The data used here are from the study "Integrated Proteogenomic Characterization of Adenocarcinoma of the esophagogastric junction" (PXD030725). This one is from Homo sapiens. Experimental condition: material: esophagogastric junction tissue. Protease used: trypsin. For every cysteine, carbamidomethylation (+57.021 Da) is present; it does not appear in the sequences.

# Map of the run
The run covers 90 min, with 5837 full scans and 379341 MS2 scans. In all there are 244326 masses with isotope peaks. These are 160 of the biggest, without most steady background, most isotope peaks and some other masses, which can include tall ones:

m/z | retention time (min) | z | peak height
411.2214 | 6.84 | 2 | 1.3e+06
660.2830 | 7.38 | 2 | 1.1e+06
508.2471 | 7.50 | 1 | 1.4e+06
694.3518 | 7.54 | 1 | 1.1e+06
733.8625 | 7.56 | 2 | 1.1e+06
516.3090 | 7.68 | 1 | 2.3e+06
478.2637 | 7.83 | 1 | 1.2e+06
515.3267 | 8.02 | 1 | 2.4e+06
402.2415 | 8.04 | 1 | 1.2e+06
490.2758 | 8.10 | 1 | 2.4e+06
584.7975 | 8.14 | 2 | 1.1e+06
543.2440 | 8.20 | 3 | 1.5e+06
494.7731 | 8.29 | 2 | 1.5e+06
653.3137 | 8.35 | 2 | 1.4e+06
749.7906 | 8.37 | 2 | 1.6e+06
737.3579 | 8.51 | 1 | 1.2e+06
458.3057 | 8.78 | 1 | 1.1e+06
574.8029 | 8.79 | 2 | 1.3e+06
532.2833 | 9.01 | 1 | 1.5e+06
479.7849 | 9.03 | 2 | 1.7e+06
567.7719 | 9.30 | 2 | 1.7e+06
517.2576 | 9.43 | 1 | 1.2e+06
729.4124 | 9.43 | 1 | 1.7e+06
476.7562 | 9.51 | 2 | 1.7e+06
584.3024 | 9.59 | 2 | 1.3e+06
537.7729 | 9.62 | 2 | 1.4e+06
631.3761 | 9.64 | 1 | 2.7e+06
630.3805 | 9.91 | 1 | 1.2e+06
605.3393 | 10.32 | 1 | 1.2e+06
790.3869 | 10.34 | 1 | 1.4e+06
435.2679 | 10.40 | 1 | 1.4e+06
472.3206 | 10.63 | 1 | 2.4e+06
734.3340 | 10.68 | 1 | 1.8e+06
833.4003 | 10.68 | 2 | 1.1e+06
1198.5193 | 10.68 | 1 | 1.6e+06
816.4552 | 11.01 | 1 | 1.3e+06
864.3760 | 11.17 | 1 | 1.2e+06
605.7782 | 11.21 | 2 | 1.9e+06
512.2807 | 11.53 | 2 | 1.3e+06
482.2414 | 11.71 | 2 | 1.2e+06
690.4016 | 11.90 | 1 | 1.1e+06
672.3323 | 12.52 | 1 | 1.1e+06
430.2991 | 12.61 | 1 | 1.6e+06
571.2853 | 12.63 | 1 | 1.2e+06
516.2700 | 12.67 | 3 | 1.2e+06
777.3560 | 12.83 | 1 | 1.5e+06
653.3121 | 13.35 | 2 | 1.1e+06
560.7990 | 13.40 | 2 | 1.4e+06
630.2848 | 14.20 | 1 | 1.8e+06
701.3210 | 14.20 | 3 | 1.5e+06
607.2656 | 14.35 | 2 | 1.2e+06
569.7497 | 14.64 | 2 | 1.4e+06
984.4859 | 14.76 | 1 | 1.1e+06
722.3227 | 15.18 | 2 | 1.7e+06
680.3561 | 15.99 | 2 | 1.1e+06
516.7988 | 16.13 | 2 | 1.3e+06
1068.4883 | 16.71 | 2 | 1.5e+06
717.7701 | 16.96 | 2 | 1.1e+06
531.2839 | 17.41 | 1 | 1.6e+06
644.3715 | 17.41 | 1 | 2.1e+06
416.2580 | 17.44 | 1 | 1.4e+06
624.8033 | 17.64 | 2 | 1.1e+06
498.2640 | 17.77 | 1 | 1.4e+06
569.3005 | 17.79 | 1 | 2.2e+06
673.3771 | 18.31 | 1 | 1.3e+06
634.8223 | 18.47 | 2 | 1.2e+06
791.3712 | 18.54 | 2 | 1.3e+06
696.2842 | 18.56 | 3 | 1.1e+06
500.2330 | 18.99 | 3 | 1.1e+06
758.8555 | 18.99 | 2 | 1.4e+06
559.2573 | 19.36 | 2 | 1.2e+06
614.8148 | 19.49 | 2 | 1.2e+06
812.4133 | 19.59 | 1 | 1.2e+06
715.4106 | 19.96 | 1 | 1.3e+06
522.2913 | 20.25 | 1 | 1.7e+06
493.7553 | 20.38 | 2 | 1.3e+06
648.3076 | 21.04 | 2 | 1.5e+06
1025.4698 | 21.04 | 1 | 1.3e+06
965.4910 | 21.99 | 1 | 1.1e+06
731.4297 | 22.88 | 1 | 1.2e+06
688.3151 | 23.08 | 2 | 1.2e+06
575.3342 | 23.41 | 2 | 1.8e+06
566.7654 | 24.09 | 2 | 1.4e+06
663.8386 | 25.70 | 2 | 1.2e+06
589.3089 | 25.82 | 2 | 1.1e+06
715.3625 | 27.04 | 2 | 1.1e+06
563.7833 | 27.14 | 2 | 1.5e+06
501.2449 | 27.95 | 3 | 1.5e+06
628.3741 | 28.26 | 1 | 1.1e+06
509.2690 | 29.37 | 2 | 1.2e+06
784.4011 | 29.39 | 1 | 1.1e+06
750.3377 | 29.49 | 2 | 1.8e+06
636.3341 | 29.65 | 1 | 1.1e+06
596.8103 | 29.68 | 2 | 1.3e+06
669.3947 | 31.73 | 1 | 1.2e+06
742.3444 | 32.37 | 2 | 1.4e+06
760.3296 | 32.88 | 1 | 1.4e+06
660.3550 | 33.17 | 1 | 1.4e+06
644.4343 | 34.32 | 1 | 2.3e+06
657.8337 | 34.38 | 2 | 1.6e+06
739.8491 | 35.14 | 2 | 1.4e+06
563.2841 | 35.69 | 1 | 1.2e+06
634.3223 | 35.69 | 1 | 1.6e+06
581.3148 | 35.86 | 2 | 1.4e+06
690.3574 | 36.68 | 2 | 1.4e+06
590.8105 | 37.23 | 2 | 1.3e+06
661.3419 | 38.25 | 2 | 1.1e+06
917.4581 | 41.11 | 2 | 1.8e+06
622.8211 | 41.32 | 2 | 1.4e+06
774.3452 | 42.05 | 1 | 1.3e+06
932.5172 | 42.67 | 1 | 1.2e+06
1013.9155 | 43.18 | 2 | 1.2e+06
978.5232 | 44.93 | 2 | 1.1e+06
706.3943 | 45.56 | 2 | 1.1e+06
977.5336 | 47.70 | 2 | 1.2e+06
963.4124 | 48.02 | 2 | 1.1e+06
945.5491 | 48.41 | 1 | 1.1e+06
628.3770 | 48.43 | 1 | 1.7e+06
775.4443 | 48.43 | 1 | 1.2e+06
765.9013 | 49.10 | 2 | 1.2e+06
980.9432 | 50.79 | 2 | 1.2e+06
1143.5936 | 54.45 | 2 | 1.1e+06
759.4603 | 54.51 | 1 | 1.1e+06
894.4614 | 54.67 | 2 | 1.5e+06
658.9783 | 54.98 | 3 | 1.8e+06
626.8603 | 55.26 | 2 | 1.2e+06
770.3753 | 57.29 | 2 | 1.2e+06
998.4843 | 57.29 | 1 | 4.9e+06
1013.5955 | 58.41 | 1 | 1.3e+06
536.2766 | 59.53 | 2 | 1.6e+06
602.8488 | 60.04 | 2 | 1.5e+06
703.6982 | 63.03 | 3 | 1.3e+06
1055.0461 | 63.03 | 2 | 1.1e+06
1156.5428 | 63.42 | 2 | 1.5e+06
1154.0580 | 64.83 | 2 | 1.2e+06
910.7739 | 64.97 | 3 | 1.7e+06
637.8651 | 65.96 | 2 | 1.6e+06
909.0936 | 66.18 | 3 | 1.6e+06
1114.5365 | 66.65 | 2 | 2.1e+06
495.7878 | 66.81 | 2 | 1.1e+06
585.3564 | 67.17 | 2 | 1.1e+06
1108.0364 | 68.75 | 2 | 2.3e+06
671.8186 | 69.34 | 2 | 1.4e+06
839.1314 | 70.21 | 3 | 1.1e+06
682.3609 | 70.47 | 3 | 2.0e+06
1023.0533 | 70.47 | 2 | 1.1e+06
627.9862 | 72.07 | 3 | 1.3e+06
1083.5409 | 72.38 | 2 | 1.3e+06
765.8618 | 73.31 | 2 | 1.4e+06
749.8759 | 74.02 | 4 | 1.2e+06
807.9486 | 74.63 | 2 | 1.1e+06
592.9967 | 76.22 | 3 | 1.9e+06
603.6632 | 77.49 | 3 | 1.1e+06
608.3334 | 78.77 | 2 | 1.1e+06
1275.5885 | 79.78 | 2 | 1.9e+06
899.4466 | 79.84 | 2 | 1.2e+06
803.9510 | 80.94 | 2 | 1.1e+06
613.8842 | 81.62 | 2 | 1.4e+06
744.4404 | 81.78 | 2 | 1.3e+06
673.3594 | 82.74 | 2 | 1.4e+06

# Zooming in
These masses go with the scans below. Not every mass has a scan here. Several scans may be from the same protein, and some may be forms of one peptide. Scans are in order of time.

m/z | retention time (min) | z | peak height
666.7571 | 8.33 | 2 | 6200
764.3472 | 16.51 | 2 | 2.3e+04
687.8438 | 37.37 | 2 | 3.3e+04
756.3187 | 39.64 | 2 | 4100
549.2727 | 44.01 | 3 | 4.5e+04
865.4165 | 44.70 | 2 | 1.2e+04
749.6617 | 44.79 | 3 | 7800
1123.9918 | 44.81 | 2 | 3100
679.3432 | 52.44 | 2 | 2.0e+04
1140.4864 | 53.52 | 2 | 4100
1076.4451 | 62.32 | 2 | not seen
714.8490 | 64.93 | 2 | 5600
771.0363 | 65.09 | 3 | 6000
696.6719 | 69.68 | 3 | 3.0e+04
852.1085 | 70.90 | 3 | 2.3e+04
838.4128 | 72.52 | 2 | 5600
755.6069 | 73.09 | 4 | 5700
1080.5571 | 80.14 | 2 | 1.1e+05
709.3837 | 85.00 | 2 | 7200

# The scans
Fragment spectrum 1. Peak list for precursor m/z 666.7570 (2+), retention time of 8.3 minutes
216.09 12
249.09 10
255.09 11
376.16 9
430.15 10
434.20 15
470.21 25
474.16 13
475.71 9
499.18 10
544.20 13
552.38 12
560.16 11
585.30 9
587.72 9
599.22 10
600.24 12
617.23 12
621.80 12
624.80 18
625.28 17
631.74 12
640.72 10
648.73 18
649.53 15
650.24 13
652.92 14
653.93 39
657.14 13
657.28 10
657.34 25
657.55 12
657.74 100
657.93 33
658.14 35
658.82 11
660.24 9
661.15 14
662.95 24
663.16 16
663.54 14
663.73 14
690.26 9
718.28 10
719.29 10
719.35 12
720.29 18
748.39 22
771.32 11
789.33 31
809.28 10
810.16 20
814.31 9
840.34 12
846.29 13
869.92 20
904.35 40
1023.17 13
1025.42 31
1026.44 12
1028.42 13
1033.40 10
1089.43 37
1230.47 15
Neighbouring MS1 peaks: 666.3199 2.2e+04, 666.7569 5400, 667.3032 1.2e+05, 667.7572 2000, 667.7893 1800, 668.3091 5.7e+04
Candidates:
1. NEGQDATM[+15.9949]YCK (very high)
From: Neuroplastin (NPTN, Q9Y639)
Explained peaks: y3 = 470.21 | y4 = 617.23 | y5 = 718.28 | y6 = 789.33 | y7 = 904.35 | y9 = 1089.43 | b5 = 544.20 | y4-H2O = 599.22 | y6-H2O = 771.32 | b8-NH3 = 846.29 | a2 = 216.09

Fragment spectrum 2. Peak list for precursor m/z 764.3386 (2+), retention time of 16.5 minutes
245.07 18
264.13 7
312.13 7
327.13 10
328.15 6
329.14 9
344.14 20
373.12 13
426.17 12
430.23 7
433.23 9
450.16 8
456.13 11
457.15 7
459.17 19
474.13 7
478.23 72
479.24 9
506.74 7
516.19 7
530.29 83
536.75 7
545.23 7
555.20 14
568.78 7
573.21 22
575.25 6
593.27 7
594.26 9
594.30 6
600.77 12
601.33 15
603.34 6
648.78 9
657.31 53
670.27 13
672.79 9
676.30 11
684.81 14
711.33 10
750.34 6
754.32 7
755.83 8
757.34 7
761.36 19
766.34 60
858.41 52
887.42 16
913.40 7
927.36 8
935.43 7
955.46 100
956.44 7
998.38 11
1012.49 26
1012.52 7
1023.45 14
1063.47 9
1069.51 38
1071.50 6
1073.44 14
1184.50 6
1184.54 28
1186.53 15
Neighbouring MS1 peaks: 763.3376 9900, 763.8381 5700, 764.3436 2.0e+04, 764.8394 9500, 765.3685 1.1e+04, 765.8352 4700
Candidates:
1. DEVDGGPPCAPGGTAK (very high)
From: Cell cycle control protein 50A (TMEM30A, Q9NV96)
Explained peaks: y5 = 433.23 | y6 = 530.29 | y7 = 601.33 | y8 = 761.36 | y9 = 858.41 | y10 = 955.46 | y10 2+ = 478.23 | y11 = 1012.49 | y11 2+ = 506.74 | y12 = 1069.51 | y13 = 1184.54 | b2 = 245.07 | b3 = 344.14 | b4 = 459.17 | b5 = 516.19 | b6 = 573.21 | b7 = 670.27 | b9 = 927.36 | b10 = 998.38 | b6-H2O = 555.20 | precursor-NH3 2+ = 755.83 | internal DGGP = 327.13 | internal VDGG = 329.14

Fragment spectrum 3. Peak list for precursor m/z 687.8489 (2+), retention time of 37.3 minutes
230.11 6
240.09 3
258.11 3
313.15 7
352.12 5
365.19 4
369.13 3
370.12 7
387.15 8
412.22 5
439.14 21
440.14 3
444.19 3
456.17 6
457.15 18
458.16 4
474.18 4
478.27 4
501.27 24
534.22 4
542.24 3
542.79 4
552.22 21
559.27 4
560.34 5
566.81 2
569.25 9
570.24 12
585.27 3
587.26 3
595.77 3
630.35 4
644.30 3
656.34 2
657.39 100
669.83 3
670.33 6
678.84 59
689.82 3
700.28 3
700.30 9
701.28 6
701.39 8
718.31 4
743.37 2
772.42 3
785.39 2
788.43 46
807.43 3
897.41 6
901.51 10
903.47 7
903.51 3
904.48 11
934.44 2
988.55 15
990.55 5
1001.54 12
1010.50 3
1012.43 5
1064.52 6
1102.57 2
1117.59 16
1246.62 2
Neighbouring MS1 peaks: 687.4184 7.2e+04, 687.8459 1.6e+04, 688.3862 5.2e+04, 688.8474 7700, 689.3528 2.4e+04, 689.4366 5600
Candidates:
1. QEESLMPSQVVK (very high)
From: EH domain-containing protein 1 (EHD1, Q9H4M9)
Explained peaks: y5 = 560.34 | y6 = 657.39 | y7 = 788.43 | y8 = 901.51 | y9 = 988.55 | y10 = 1117.59 | y11 = 1246.62 | b2 = 258.11 | b3 = 387.15 | b4 = 474.18 | b5 = 587.26 | b6 = 718.31 | b2-H2O = 240.09 | b3-H2O = 369.13 | b3-NH3 = 370.12 | b4-H2O = 456.17 | b4-NH3 = 457.15 | b5-H2O = 569.25 | b5-NH3 = 570.24 | b6-H2O = 700.30 | b6-NH3 = 701.28 | b9-H2O = 1012.43 | a2 = 230.11 | a5 = 559.27 | precursor-H2O 2+ = 678.84 | internal PSQ = 313.15 | internal PSQV = 412.22 | internal MPSQ = 444.19

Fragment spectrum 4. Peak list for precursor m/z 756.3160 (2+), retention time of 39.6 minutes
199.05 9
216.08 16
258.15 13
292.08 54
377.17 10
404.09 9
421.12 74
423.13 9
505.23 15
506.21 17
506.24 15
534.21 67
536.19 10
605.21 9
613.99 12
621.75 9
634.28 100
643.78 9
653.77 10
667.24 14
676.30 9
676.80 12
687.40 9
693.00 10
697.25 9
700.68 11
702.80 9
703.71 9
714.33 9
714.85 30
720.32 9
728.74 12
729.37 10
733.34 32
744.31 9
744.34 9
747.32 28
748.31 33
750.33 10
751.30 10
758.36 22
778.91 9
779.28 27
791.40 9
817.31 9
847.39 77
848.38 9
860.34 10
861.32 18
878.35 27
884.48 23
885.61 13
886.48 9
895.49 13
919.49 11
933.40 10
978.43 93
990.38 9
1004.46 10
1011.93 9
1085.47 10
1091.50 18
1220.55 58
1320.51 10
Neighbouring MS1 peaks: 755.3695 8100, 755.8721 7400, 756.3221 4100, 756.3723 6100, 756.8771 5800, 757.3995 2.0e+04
Candidates:
1. CMEIMNVEAGDSR (very high)
From: Glycoprotein-N-acetylgalactosamine 3-beta-galactosyltransferase 1 (C1GALT1, Q9NS00)
Explained peaks: y3 = 377.17 | y5 = 505.23 | y6 = 634.28 | y7 = 733.34 | y8 = 847.39 | y9 = 978.43 | y10 = 1091.50 | y11 = 1220.55 | y12 2+ = 676.30 | b2 = 292.08 | b3 = 421.12 | b4 = 534.21 | b6 = 779.28 | b7 = 878.35 | b7-H2O = 860.34 | b7-NH3 = 861.32 | b8-NH3 = 990.38 | a4 = 506.21 | precursor-H2O 2+ = 747.32 | y12 2+ isotope = 676.80

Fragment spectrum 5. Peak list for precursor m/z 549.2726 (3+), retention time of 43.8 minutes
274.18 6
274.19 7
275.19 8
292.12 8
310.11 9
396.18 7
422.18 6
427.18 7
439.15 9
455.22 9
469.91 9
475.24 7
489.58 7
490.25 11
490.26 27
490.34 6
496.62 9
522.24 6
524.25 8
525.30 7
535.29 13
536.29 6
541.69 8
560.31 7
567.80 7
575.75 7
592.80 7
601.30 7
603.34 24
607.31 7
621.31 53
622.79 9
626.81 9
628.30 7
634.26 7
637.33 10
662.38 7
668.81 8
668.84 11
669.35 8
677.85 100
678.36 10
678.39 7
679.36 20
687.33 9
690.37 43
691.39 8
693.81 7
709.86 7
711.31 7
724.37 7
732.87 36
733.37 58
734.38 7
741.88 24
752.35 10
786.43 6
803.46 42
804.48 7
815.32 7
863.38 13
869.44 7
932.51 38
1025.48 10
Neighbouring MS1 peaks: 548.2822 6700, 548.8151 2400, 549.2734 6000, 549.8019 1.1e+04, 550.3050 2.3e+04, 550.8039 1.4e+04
Candidates:
1. YQLGDHELSLSEVR (very high)
From: DnaJ homolog subfamily C member 3 (DNAJC3, Q13217)
Explained peaks: y2 = 274.18 | y4 = 490.26 | y5 = 603.34 | y6 = 690.37 | y7 = 803.46 | y8 = 932.51 | y9 2+ = 535.29 | y10 2+ = 592.80 | y11 2+ = 621.31 | y12 2+ = 677.85 | y13 2+ = 741.88 | b7 2+ = 422.18 | b9 2+ = 522.24 | y7-NH3 = 786.43 | y12-H2O 2+ = 668.84 | y13-H2O 2+ = 732.87 | y13-NH3 2+ = 733.37 | b9-H2O = 1025.48

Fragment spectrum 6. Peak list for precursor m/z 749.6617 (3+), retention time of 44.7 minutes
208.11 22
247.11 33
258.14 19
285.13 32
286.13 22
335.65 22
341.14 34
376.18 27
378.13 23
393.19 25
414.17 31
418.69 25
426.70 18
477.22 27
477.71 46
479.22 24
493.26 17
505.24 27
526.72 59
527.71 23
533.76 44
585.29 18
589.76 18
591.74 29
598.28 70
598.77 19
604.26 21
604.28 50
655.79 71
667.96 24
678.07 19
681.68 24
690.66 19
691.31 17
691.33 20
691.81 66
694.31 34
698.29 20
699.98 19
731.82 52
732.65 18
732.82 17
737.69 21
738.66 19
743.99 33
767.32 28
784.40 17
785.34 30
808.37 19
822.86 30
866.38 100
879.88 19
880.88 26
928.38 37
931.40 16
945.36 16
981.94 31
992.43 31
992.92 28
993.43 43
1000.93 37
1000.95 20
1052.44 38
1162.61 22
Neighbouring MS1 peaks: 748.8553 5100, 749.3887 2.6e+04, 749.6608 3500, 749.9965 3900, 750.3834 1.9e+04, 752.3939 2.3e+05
Candidates:
1. FHEFHSPALEDADFDNKPM (very high)
From: EH domain-containing protein 1 (EHD1, Q9H4M9) (or a close relative)
Explained peaks: y2 = 247.11 | y5 = 604.28 | y6 2+ = 376.18 | y7 = 866.38 | y9 = 1052.44 | y9 2+ = 526.72 | y13 2+ = 731.82 | y17 2+ = 981.94 | b2 = 285.13 | b3 = 414.17 | b6 = 785.34 | b8 2+ = 477.22 | b9 2+ = 533.76 | b10 2+ = 598.28 | b11 2+ = 655.79 | b12 2+ = 691.31 | b15 2+ = 879.88 | b17 2+ = 1000.93 | b6-H2O = 767.32 | b16-NH3 2+ = 928.38 | b17-NH3 2+ = 992.43 | precursor-NH3 3+ = 743.99 | internal DFD = 378.13 | internal HSPA = 393.19 | internal FDNK = 505.24

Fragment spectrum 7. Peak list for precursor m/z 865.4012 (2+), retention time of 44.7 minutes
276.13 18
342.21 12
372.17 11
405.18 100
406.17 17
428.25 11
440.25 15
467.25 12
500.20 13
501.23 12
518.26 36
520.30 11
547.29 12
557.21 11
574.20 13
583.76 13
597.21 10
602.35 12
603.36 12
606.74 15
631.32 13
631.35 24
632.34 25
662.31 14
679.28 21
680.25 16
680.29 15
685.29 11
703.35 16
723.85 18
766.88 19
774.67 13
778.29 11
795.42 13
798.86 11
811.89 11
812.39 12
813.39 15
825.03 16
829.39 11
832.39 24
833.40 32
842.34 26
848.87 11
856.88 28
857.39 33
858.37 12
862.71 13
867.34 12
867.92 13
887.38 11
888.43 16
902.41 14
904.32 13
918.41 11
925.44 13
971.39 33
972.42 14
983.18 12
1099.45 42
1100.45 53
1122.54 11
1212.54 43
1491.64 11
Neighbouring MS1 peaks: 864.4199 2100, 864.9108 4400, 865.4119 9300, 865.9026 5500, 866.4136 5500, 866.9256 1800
Candidates:
1. FQELIQEYEDSGGSK (very high)
From: S-adenosyl-L-methionine-dependent tRNA 4-demethylwyosine synthase TYW1B (TYW1B, Q6NUM6) (or a close relative)
Explained peaks: y7 = 679.28 | y8 = 842.34 | y9 = 971.39 | y10 = 1099.45 | y11 = 1212.54 | b2 = 276.13 | b3 = 405.18 | b4 = 518.26 | b5 = 631.35 | b7 = 888.43 | b4-NH3 = 501.23 | precursor-NH3 2+ = 856.88 | precursor-NH3 2+ isotope = 857.39 | y10 isotope = 1100.45

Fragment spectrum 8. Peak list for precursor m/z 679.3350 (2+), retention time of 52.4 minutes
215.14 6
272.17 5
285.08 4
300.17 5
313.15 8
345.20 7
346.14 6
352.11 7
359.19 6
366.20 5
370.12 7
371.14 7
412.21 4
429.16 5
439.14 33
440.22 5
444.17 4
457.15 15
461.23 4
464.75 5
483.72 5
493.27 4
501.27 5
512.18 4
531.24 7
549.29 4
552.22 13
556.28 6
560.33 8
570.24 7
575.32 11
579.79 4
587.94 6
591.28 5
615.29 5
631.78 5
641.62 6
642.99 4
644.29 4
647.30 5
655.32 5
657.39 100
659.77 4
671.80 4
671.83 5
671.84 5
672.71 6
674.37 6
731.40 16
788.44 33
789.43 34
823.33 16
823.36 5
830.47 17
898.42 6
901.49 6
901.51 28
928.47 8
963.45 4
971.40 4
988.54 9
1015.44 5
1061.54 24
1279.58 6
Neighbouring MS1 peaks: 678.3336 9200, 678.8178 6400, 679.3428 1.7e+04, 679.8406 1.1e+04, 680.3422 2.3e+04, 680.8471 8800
Relative to scan 3, this peptide measures about 17.03 Da lighter. Recurring here: scan 3's y5, y6, y7, y8 and y9. Moved by the same mass: scan 3's b3 to 370.12, b4 to 457.15, b5 to 570.24.
Candidates:
1. [-17.0265]-QEESLMPSQVVK (high)
From: EH domain-containing protein 1 (EHD1, Q9H4M9)
Explained peaks: y5 = 560.33 | y6 = 657.39 | y7 = 788.44 | y8 = 901.51 | y9 = 988.54 | b3 = 370.12 | b4 = 457.15 | b5 = 570.24 | b3-H2O = 352.11 | b4-H2O = 439.14 | b5-H2O = 552.22 | a4 = 429.16 | internal PSQ = 313.15 | internal PSQV = 412.21

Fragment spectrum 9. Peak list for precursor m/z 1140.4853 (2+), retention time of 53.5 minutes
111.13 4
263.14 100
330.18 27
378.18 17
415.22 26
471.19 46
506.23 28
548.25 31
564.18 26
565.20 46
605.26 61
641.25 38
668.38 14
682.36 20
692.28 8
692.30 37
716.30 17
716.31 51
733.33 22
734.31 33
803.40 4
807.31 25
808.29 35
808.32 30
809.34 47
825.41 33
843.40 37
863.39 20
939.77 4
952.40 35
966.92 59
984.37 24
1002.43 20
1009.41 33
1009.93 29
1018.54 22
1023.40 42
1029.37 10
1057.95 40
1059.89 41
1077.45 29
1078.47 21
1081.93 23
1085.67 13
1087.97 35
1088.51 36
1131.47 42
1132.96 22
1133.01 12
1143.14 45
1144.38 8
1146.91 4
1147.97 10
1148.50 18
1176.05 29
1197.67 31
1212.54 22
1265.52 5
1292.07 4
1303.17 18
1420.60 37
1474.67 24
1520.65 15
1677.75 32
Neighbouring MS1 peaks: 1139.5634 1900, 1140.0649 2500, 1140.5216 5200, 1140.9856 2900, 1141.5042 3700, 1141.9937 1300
Candidates:
1. KFDDGEDPLDAESQQGGGGNPF (very high)
From: DnaJ homolog subfamily C member 3 (DNAJC3, Q13217)
Explained peaks: y2 = 263.14 | y6 = 548.25 | y7 = 605.26 | y8 = 733.33 | y11 = 1077.45 | y12 = 1148.50 | b4 = 506.23 | b6 = 692.30 | b7 = 807.31 | b19 2+ = 952.40 | b20 2+ = 1009.41 | b21 2+ = 1057.95 | y8-NH3 = 716.30 | precursor-H2O 2+ = 1131.47

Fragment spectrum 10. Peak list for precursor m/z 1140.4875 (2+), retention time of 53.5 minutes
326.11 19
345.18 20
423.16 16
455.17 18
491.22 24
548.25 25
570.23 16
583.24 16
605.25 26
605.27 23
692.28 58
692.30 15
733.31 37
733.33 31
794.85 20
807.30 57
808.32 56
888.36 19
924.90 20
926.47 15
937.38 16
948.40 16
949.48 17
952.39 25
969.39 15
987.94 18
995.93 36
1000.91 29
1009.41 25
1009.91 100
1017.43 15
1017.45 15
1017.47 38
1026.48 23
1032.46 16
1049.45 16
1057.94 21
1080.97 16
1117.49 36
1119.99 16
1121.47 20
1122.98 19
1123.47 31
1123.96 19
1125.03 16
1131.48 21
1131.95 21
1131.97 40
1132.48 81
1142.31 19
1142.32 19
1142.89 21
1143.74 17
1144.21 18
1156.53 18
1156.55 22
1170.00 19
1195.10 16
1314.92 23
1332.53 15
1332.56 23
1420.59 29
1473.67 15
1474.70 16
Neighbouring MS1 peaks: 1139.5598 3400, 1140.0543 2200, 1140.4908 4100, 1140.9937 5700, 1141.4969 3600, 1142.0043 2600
The same precursor as scan 9 and at about the same time. Shared peaks include scan 9's b6, b7, b19 2+, b20 2+, b21 2+, y6, y7 and y8.
Candidates:
1. KFDDGEDPLDAESQQGGGGNPF (very high)
From: DnaJ homolog subfamily C member 3 (DNAJC3, Q13217)
Explained peaks: y5 = 491.22 | y6 = 548.25 | y7 = 605.27 | y8 = 733.33 | y15 = 1473.67 | b6 = 692.30 | b7 = 807.30 | b9 = 1017.45 | b10 = 1132.48 | b12 = 1332.56 | b19 2+ = 952.39 | b20 2+ = 1009.41 | b21 2+ = 1057.94 | b20-NH3 2+ = 1000.91 | b21-NH3 2+ = 1049.45 | precursor-H2O 2+ = 1131.48 | precursor-NH3 2+ = 1131.97

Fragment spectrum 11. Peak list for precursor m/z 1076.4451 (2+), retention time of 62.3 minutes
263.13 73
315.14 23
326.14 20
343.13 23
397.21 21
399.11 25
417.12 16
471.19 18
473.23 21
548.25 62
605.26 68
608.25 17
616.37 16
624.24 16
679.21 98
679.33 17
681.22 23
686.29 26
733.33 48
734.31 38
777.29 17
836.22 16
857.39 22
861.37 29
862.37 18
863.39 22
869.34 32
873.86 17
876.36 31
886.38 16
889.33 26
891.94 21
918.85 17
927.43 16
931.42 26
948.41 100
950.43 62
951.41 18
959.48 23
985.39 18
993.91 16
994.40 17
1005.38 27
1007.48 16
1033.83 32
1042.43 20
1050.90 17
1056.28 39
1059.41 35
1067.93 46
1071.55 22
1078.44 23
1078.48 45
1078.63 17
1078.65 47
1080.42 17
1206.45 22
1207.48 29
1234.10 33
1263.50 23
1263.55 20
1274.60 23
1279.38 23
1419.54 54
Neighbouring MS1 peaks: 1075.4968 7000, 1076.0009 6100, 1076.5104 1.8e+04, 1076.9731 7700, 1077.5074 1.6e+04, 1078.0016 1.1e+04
Against scan 9, this peptide measures about 128.08 Da lighter. Recurring here: that scan's y2, y6, y7 and y8. Moved by the same mass: that scan's b7 to 679.21 (b6 here).
Candidates:
1. FDDGEDPLDAESQQGGGGNPF (high)
From: DnaJ homolog subfamily C member 3 (DNAJC3, Q13217)
Explained peaks: y2 = 263.13 | y6 = 548.25 | y7 = 605.26 | y8 = 733.33 | y9 = 861.37 | y10 = 948.41 | y13 = 1263.55 | b6 = 679.21 | b13 = 1419.54 | precursor-NH3 2+ = 1067.93 | internal GGNP = 326.14 | internal PLDA = 397.21 | internal DDGE = 417.12

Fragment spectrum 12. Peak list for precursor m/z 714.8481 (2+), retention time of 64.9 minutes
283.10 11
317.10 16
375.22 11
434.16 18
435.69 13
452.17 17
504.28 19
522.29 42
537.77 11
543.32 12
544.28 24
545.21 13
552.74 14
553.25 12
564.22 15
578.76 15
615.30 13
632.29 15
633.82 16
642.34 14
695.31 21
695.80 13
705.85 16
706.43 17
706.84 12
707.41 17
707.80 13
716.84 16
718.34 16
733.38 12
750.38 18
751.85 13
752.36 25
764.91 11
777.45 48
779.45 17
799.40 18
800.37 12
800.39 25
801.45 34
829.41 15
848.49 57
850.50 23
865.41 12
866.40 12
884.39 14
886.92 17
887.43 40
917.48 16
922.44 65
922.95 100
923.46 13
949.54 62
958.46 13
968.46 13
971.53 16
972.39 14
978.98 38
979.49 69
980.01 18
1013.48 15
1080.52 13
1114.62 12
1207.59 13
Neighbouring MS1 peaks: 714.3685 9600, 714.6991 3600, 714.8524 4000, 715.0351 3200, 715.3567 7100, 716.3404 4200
Candidates:
1. GSGDYTAAIAFLDK (high)
From: DnaJ homolog subfamily C member 3 (DNAJC3, Q13217)
Explained peaks: y3 = 375.22 | y4 = 522.29 | y7 = 777.45 | y8 = 848.49 | y9 = 949.54 | y4-H2O = 504.28 | y12-H2O 2+ = 633.82 | precursor-H2O 2+ = 705.85

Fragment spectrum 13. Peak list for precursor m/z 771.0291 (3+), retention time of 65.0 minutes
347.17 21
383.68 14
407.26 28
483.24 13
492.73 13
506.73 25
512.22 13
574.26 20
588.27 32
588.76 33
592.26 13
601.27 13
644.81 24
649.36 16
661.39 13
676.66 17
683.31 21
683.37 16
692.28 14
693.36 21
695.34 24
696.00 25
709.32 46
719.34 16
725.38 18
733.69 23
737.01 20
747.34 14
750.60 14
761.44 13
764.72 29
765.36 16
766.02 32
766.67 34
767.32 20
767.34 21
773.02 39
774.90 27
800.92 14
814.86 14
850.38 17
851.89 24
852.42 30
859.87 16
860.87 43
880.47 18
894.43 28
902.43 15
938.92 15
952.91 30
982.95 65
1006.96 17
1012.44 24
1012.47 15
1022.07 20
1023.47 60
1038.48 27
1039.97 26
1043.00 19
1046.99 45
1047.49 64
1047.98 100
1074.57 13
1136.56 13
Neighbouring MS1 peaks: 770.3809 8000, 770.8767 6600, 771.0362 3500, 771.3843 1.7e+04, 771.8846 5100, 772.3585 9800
Candidates:
1. AFQYVHEHYLEDADWFLK (very high)
From: Glycoprotein-N-acetylgalactosamine 3-beta-galactosyltransferase 1 (C1GALT1, Q9NS00)
Explained peaks: y3 = 407.26 | y7 = 894.43 | y8 = 1023.47 | y9 = 1136.56 | y13 2+ = 851.89 | y15 2+ = 982.95 | y16 2+ = 1046.99 | y17 3+ = 747.34 | b3 = 347.17 | b8 2+ = 506.73 | b9 2+ = 588.27 | b10 2+ = 644.81 | b11 2+ = 709.32 | b14 2+ = 859.87 | b15 2+ = 952.91 | y16-NH3 2+ = 1038.48 | precursor-NH3 3+ = 765.36 | y16 2+ isotope = 1047.49 | y16 2+ 2nd isotope = 1047.98

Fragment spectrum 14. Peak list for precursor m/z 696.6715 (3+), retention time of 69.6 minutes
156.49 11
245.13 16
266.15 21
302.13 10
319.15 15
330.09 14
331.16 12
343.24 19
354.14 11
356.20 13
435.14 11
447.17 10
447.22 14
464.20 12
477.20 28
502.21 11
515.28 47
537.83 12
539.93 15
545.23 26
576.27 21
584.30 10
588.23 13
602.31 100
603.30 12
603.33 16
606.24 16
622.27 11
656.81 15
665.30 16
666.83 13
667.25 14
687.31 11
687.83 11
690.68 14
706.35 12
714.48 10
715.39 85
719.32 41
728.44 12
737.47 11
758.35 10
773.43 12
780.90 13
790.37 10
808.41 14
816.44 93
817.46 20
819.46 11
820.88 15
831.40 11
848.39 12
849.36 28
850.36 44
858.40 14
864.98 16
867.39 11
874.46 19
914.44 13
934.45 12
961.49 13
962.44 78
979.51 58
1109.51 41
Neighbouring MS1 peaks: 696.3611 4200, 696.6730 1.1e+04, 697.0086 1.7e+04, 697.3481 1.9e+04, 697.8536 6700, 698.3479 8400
Candidates:
1. DKPTYDEIFYTLSPVN[+0.9840]GK (moderate)
From: EH domain-containing protein 1 (EHD1, Q9H4M9), if the peptide is right
Explained peaks: y5 = 515.28 | y6 = 602.31 | y7 = 715.39 | y8 = 816.44 | y9 = 979.51 | b7 = 849.36 | b8 = 962.44 | b9 = 1109.51 | b11 2+ = 687.31 | y3-NH3 = 302.13 | y6-H2O = 584.30 | y9-H2O = 961.49 | y16-NH3 2+ = 914.44 | a8 = 934.45 | precursor-H2O 3+ = 690.68 | internal PTYD = 477.20 | internal PTYDE = 606.24 | internal PTYDEI = 719.32

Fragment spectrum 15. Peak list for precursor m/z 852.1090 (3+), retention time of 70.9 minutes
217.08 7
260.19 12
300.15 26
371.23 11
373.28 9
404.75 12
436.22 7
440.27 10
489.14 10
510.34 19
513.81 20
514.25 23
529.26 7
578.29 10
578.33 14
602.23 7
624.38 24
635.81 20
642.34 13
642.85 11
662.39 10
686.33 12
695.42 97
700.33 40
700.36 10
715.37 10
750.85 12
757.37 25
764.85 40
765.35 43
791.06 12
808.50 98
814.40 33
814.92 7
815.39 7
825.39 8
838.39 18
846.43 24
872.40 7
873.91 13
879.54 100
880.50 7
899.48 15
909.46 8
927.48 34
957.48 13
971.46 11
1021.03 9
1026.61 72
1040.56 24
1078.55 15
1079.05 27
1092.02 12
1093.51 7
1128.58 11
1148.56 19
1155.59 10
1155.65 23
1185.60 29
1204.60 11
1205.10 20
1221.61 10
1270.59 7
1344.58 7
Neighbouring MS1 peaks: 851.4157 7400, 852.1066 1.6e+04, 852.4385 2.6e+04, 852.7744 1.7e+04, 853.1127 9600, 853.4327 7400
Candidates:
1. LADVDKDGLLDDEEFALANHLIK (very high)
From: EH domain-containing protein 1 (EHD1, Q9H4M9)
Explained peaks: y2 = 260.19 | y3 = 373.28 | y4 = 510.34 | y5 = 624.38 | y6 = 695.42 | y7 = 808.50 | y7 2+ = 404.75 | y8 = 879.54 | y8 2+ = 440.27 | y9 = 1026.61 | y9 2+ = 513.81 | y10 = 1155.65 | y10 2+ = 578.33 | y11 2+ = 642.85 | y12 2+ = 700.36 | y16 2+ = 899.48 | y18 2+ = 1021.03 | y19 2+ = 1078.55 | y21 2+ = 1185.60 | b3 = 300.15 | b5 = 514.25 | b6 = 642.34 | b7 = 757.37 | b8 = 814.40 | b9 = 927.48 | b10 = 1040.56 | b11 = 1155.59 | b11 2+ = 578.29 | b12 = 1270.59 | b12 2+ = 635.81 | b13 2+ = 700.33 | b14 2+ = 764.85 | b15 2+ = 838.39 | b16 2+ = 873.91 | b22 2+ = 1204.60 | b9-H2O = 909.46 | precursor-NH3 3+ = 846.43 | b14 2+ isotope = 765.35 | y19 2+ isotope = 1079.05 | b22 2+ isotope = 1205.10

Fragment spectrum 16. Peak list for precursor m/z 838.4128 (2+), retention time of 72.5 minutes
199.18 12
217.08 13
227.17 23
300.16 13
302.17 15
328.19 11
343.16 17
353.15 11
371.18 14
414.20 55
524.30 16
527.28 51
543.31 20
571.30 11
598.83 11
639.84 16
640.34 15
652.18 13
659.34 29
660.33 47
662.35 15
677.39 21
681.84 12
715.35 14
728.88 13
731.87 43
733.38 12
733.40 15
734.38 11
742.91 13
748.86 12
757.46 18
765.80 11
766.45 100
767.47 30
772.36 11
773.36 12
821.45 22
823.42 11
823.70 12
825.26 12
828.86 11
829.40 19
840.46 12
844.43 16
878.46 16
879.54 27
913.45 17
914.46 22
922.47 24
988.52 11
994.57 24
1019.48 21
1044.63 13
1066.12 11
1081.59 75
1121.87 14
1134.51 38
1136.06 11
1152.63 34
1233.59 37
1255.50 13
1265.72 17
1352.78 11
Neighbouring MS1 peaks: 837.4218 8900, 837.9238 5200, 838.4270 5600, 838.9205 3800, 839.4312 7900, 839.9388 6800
Candidates:
1. LLDTVDDMLAN[+0.9840]DIAR (moderate)
From: EH domain-containing protein 1 (EHD1, Q9H4M9), if the peptide is right
Explained peaks: y6 = 660.33 | y9 = 1019.48 | y10 = 1134.51 | y11 = 1233.59 | b2 = 227.17 | b7 = 772.36 | y14-NH3 2+ = 773.36 | b5-H2O = 524.30 | a2 = 199.18 | precursor-H2O 2+ = 829.40

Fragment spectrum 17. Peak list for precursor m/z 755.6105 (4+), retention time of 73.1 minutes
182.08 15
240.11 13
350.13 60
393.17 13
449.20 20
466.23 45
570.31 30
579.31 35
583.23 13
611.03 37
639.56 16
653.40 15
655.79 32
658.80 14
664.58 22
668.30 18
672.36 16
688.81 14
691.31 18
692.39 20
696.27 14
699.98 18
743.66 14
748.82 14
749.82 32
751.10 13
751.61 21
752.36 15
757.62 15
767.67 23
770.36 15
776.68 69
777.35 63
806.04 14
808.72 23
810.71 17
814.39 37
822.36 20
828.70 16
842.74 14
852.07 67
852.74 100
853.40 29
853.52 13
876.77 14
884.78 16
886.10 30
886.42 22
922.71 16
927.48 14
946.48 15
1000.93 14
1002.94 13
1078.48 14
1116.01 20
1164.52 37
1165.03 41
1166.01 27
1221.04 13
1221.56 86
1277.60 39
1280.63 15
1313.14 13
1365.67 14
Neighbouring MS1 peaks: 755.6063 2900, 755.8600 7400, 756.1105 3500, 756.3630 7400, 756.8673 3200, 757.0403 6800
Against scan 6, this peptide measures about 772.45 Da heavier. Shared peaks include that scan's b11 2+, b12 2+ and b17 2+.
Candidates:
1. FHEFHSPALEDADFDNKPMVLLVGQY (high)
From: EH domain-containing protein 1 (EHD1, Q9H4M9) (or a close relative)
Explained peaks: y1 = 182.08 | y4 = 466.23 | y5 = 579.31 | y6 = 692.39 | b6 2+ = 393.17 | b11 2+ = 655.79 | b12 2+ = 691.31 | b13 2+ = 748.82 | b14 2+ = 822.36 | b17 2+ = 1000.93 | b18 3+ = 699.98 | b19 3+ = 743.66 | b20 2+ = 1164.52 | b20 3+ = 776.68 | b21 3+ = 814.39 | b22 2+ = 1277.60 | b22 3+ = 852.07 | y3-NH3 = 350.13 | y4-NH3 = 449.20 | y22-NH3 2+ = 1221.56 | precursor-H2O 4+ = 751.10 | internal PMVLLV = 653.40

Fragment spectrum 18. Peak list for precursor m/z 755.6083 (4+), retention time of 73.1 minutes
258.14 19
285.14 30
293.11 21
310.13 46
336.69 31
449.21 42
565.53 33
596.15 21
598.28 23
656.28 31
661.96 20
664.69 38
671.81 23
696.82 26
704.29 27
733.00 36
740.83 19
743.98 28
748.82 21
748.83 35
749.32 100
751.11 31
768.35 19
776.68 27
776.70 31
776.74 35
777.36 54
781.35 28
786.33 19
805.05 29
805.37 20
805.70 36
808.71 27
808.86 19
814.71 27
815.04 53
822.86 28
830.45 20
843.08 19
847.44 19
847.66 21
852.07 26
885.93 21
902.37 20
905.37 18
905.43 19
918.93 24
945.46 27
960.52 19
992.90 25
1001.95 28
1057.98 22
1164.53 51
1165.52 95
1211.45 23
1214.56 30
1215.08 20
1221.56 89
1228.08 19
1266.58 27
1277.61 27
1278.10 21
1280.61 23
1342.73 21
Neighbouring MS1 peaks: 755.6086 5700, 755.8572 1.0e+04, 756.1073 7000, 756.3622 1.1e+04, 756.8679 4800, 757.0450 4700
Candidates:
1. FHEFHSPALEDADFDNKPMVLLVGQY (low)
From: EH domain-containing protein 1 (EHD1, Q9H4M9) (or a close relative), if the peptide is right
Explained peaks: b2 = 285.14 | b10 2+ = 598.28 | b13 2+ = 748.83 | b20 2+ = 1164.53 | b20 3+ = 776.68 | b22 2+ = 1277.61 | b22 3+ = 852.07 | y2-NH3 = 293.11 | y4-NH3 = 449.21 | precursor-H2O 4+ = 751.11

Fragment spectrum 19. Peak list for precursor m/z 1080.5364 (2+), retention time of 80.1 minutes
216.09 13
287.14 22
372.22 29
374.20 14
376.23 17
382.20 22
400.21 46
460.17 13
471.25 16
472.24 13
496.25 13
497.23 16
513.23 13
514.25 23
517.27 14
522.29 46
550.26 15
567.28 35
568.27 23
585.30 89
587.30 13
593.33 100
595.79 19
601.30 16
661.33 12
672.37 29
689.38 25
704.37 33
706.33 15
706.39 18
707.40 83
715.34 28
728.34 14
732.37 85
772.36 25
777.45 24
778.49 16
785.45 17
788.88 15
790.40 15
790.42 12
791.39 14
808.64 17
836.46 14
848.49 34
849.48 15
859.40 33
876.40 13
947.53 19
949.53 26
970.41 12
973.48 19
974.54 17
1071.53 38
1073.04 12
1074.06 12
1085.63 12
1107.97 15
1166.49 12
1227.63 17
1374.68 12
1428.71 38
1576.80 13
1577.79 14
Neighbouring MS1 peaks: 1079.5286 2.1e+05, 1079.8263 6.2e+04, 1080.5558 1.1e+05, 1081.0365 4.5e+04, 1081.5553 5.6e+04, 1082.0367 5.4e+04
Compared with scan 12, this peptide measures about 731.38 Da heavier. Recurring here: that scan's y4, y7, y8 and y9.
Candidates:
1. SQALNAFGSGDYTAAIAFLDK (very high)
From: DnaJ homolog subfamily C member 3 (DNAJC3, Q13217)
Explained peaks: y4 = 522.29 | y5 = 593.33 | y7 = 777.45 | y8 = 848.49 | y9 = 949.53 | y11 = 1227.63 | y14 = 1428.71 | b2 = 216.09 | b3 = 287.14 | b4 = 400.21 | b5 = 514.25 | b6 = 585.30 | b7 = 732.37 | b9 = 876.40 | y6-NH3 = 689.38 | b4-H2O = 382.20 | b5-H2O = 496.25 | b5-NH3 = 497.23 | b6-H2O = 567.28 | b6-NH3 = 568.27 | b7-NH3 = 715.34 | b8-NH3 = 772.36 | b9-NH3 = 859.40 | a4 = 372.22 | a7 = 704.37 | precursor-H2O 2+ = 1071.53

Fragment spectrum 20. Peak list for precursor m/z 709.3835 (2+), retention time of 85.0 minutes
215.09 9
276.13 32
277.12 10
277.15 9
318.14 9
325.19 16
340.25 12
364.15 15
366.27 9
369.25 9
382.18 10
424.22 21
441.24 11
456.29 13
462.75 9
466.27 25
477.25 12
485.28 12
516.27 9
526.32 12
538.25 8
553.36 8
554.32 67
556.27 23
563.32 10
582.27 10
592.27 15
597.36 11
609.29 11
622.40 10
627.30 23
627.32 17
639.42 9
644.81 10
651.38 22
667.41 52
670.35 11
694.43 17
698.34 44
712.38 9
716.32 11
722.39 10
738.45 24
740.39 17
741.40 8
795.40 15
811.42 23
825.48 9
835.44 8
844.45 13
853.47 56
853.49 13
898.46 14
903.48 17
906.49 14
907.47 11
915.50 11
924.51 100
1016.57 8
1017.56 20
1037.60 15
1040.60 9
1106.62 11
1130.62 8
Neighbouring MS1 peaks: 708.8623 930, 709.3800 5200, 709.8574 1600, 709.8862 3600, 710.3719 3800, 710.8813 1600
Candidates:
1. LLAAGQLADALSQF (very high)
From: DnaJ homolog subfamily C member 3 (DNAJC3, Q13217)
Explained peaks: b4 = 369.25 | b6 = 554.32 | b7 = 667.41 | b8 = 738.45 | b9 = 853.49 | b10 = 924.51 | b11 = 1037.60 | y2-NH3 = 277.12 | y3-NH3 = 364.15 | b10-H2O = 906.49 | b10-NH3 = 907.47 | b12-H2O = 1106.62 | a7 = 639.42 | a9 = 825.48

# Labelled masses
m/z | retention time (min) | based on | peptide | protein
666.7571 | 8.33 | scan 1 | NEGQDATM[+15.9949]YCK | NPTN
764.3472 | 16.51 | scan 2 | DEVDGGPPCAPGGTAK | TMEM30A
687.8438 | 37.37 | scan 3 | QEESLMPSQVVK | EHD1
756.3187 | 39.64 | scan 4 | CMEIMNVEAGDSR | C1GALT1
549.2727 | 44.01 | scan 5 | YQLGDHELSLSEVR | DNAJC3
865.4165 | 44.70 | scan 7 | FQELIQEYEDSGGSK | TYW1B (or a close relative)
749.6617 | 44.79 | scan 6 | FHEFHSPALEDADFDNKPM | EHD1 (or a close relative)
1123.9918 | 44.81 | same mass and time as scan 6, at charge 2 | FHEFHSPALEDADFDNKPM | EHD1 (or a close relative)
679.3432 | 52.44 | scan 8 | [-17.0265]-QEESLMPSQVVK | EHD1
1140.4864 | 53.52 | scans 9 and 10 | KFDDGEDPLDAESQQGGGGNPF | DNAJC3
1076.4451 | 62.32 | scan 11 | FDDGEDPLDAESQQGGGGNPF | DNAJC3
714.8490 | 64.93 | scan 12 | GSGDYTAAIAFLDK | DNAJC3
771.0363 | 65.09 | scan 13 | AFQYVHEHYLEDADWFLK | C1GALT1
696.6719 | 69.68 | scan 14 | DKPTYDEIFYTLSPVN[+0.9840]GK (uncertain) | EHD1, if the peptide is right
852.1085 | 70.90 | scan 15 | LADVDKDGLLDDEEFALANHLIK | EHD1
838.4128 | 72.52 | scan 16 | LLDTVDDMLAN[+0.9840]DIAR (uncertain) | EHD1, if the peptide is right
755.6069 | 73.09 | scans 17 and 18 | FHEFHSPALEDADFDNKPMVLLVGQY | EHD1 (or a close relative)
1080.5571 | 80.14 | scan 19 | SQALNAFGSGDYTAAIAFLDK | DNAJC3
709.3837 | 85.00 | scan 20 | LLAAGQLADALSQF | DNAJC3

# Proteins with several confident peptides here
- Scans 3, 6, 8, 15 and 17: 4 peptides of EH domain-containing protein 1 (EHD1, Q9H4M9). These scans cover residues 42-67, 399-410 and 487-509 of its 534 residues. 2 of the peptides could also come from a close relative. Scans 14, 16 and 18 may belong here too.
- Scans 4 and 13: 2 peptides of Glycoprotein-N-acetylgalactosamine 3-beta-galactosyltransferase 1 (C1GALT1, Q9NS00). These scans cover residues 150-167 and 246-258 of its 363 residues.
- Scans 5, 9, 10, 11, 12, 19 and 20: 6 peptides of DnaJ homolog subfamily C member 3 (DNAJC3, Q13217). These scans cover residues 47-60, 159-179, 233-246 and 457-478 of its 504 residues.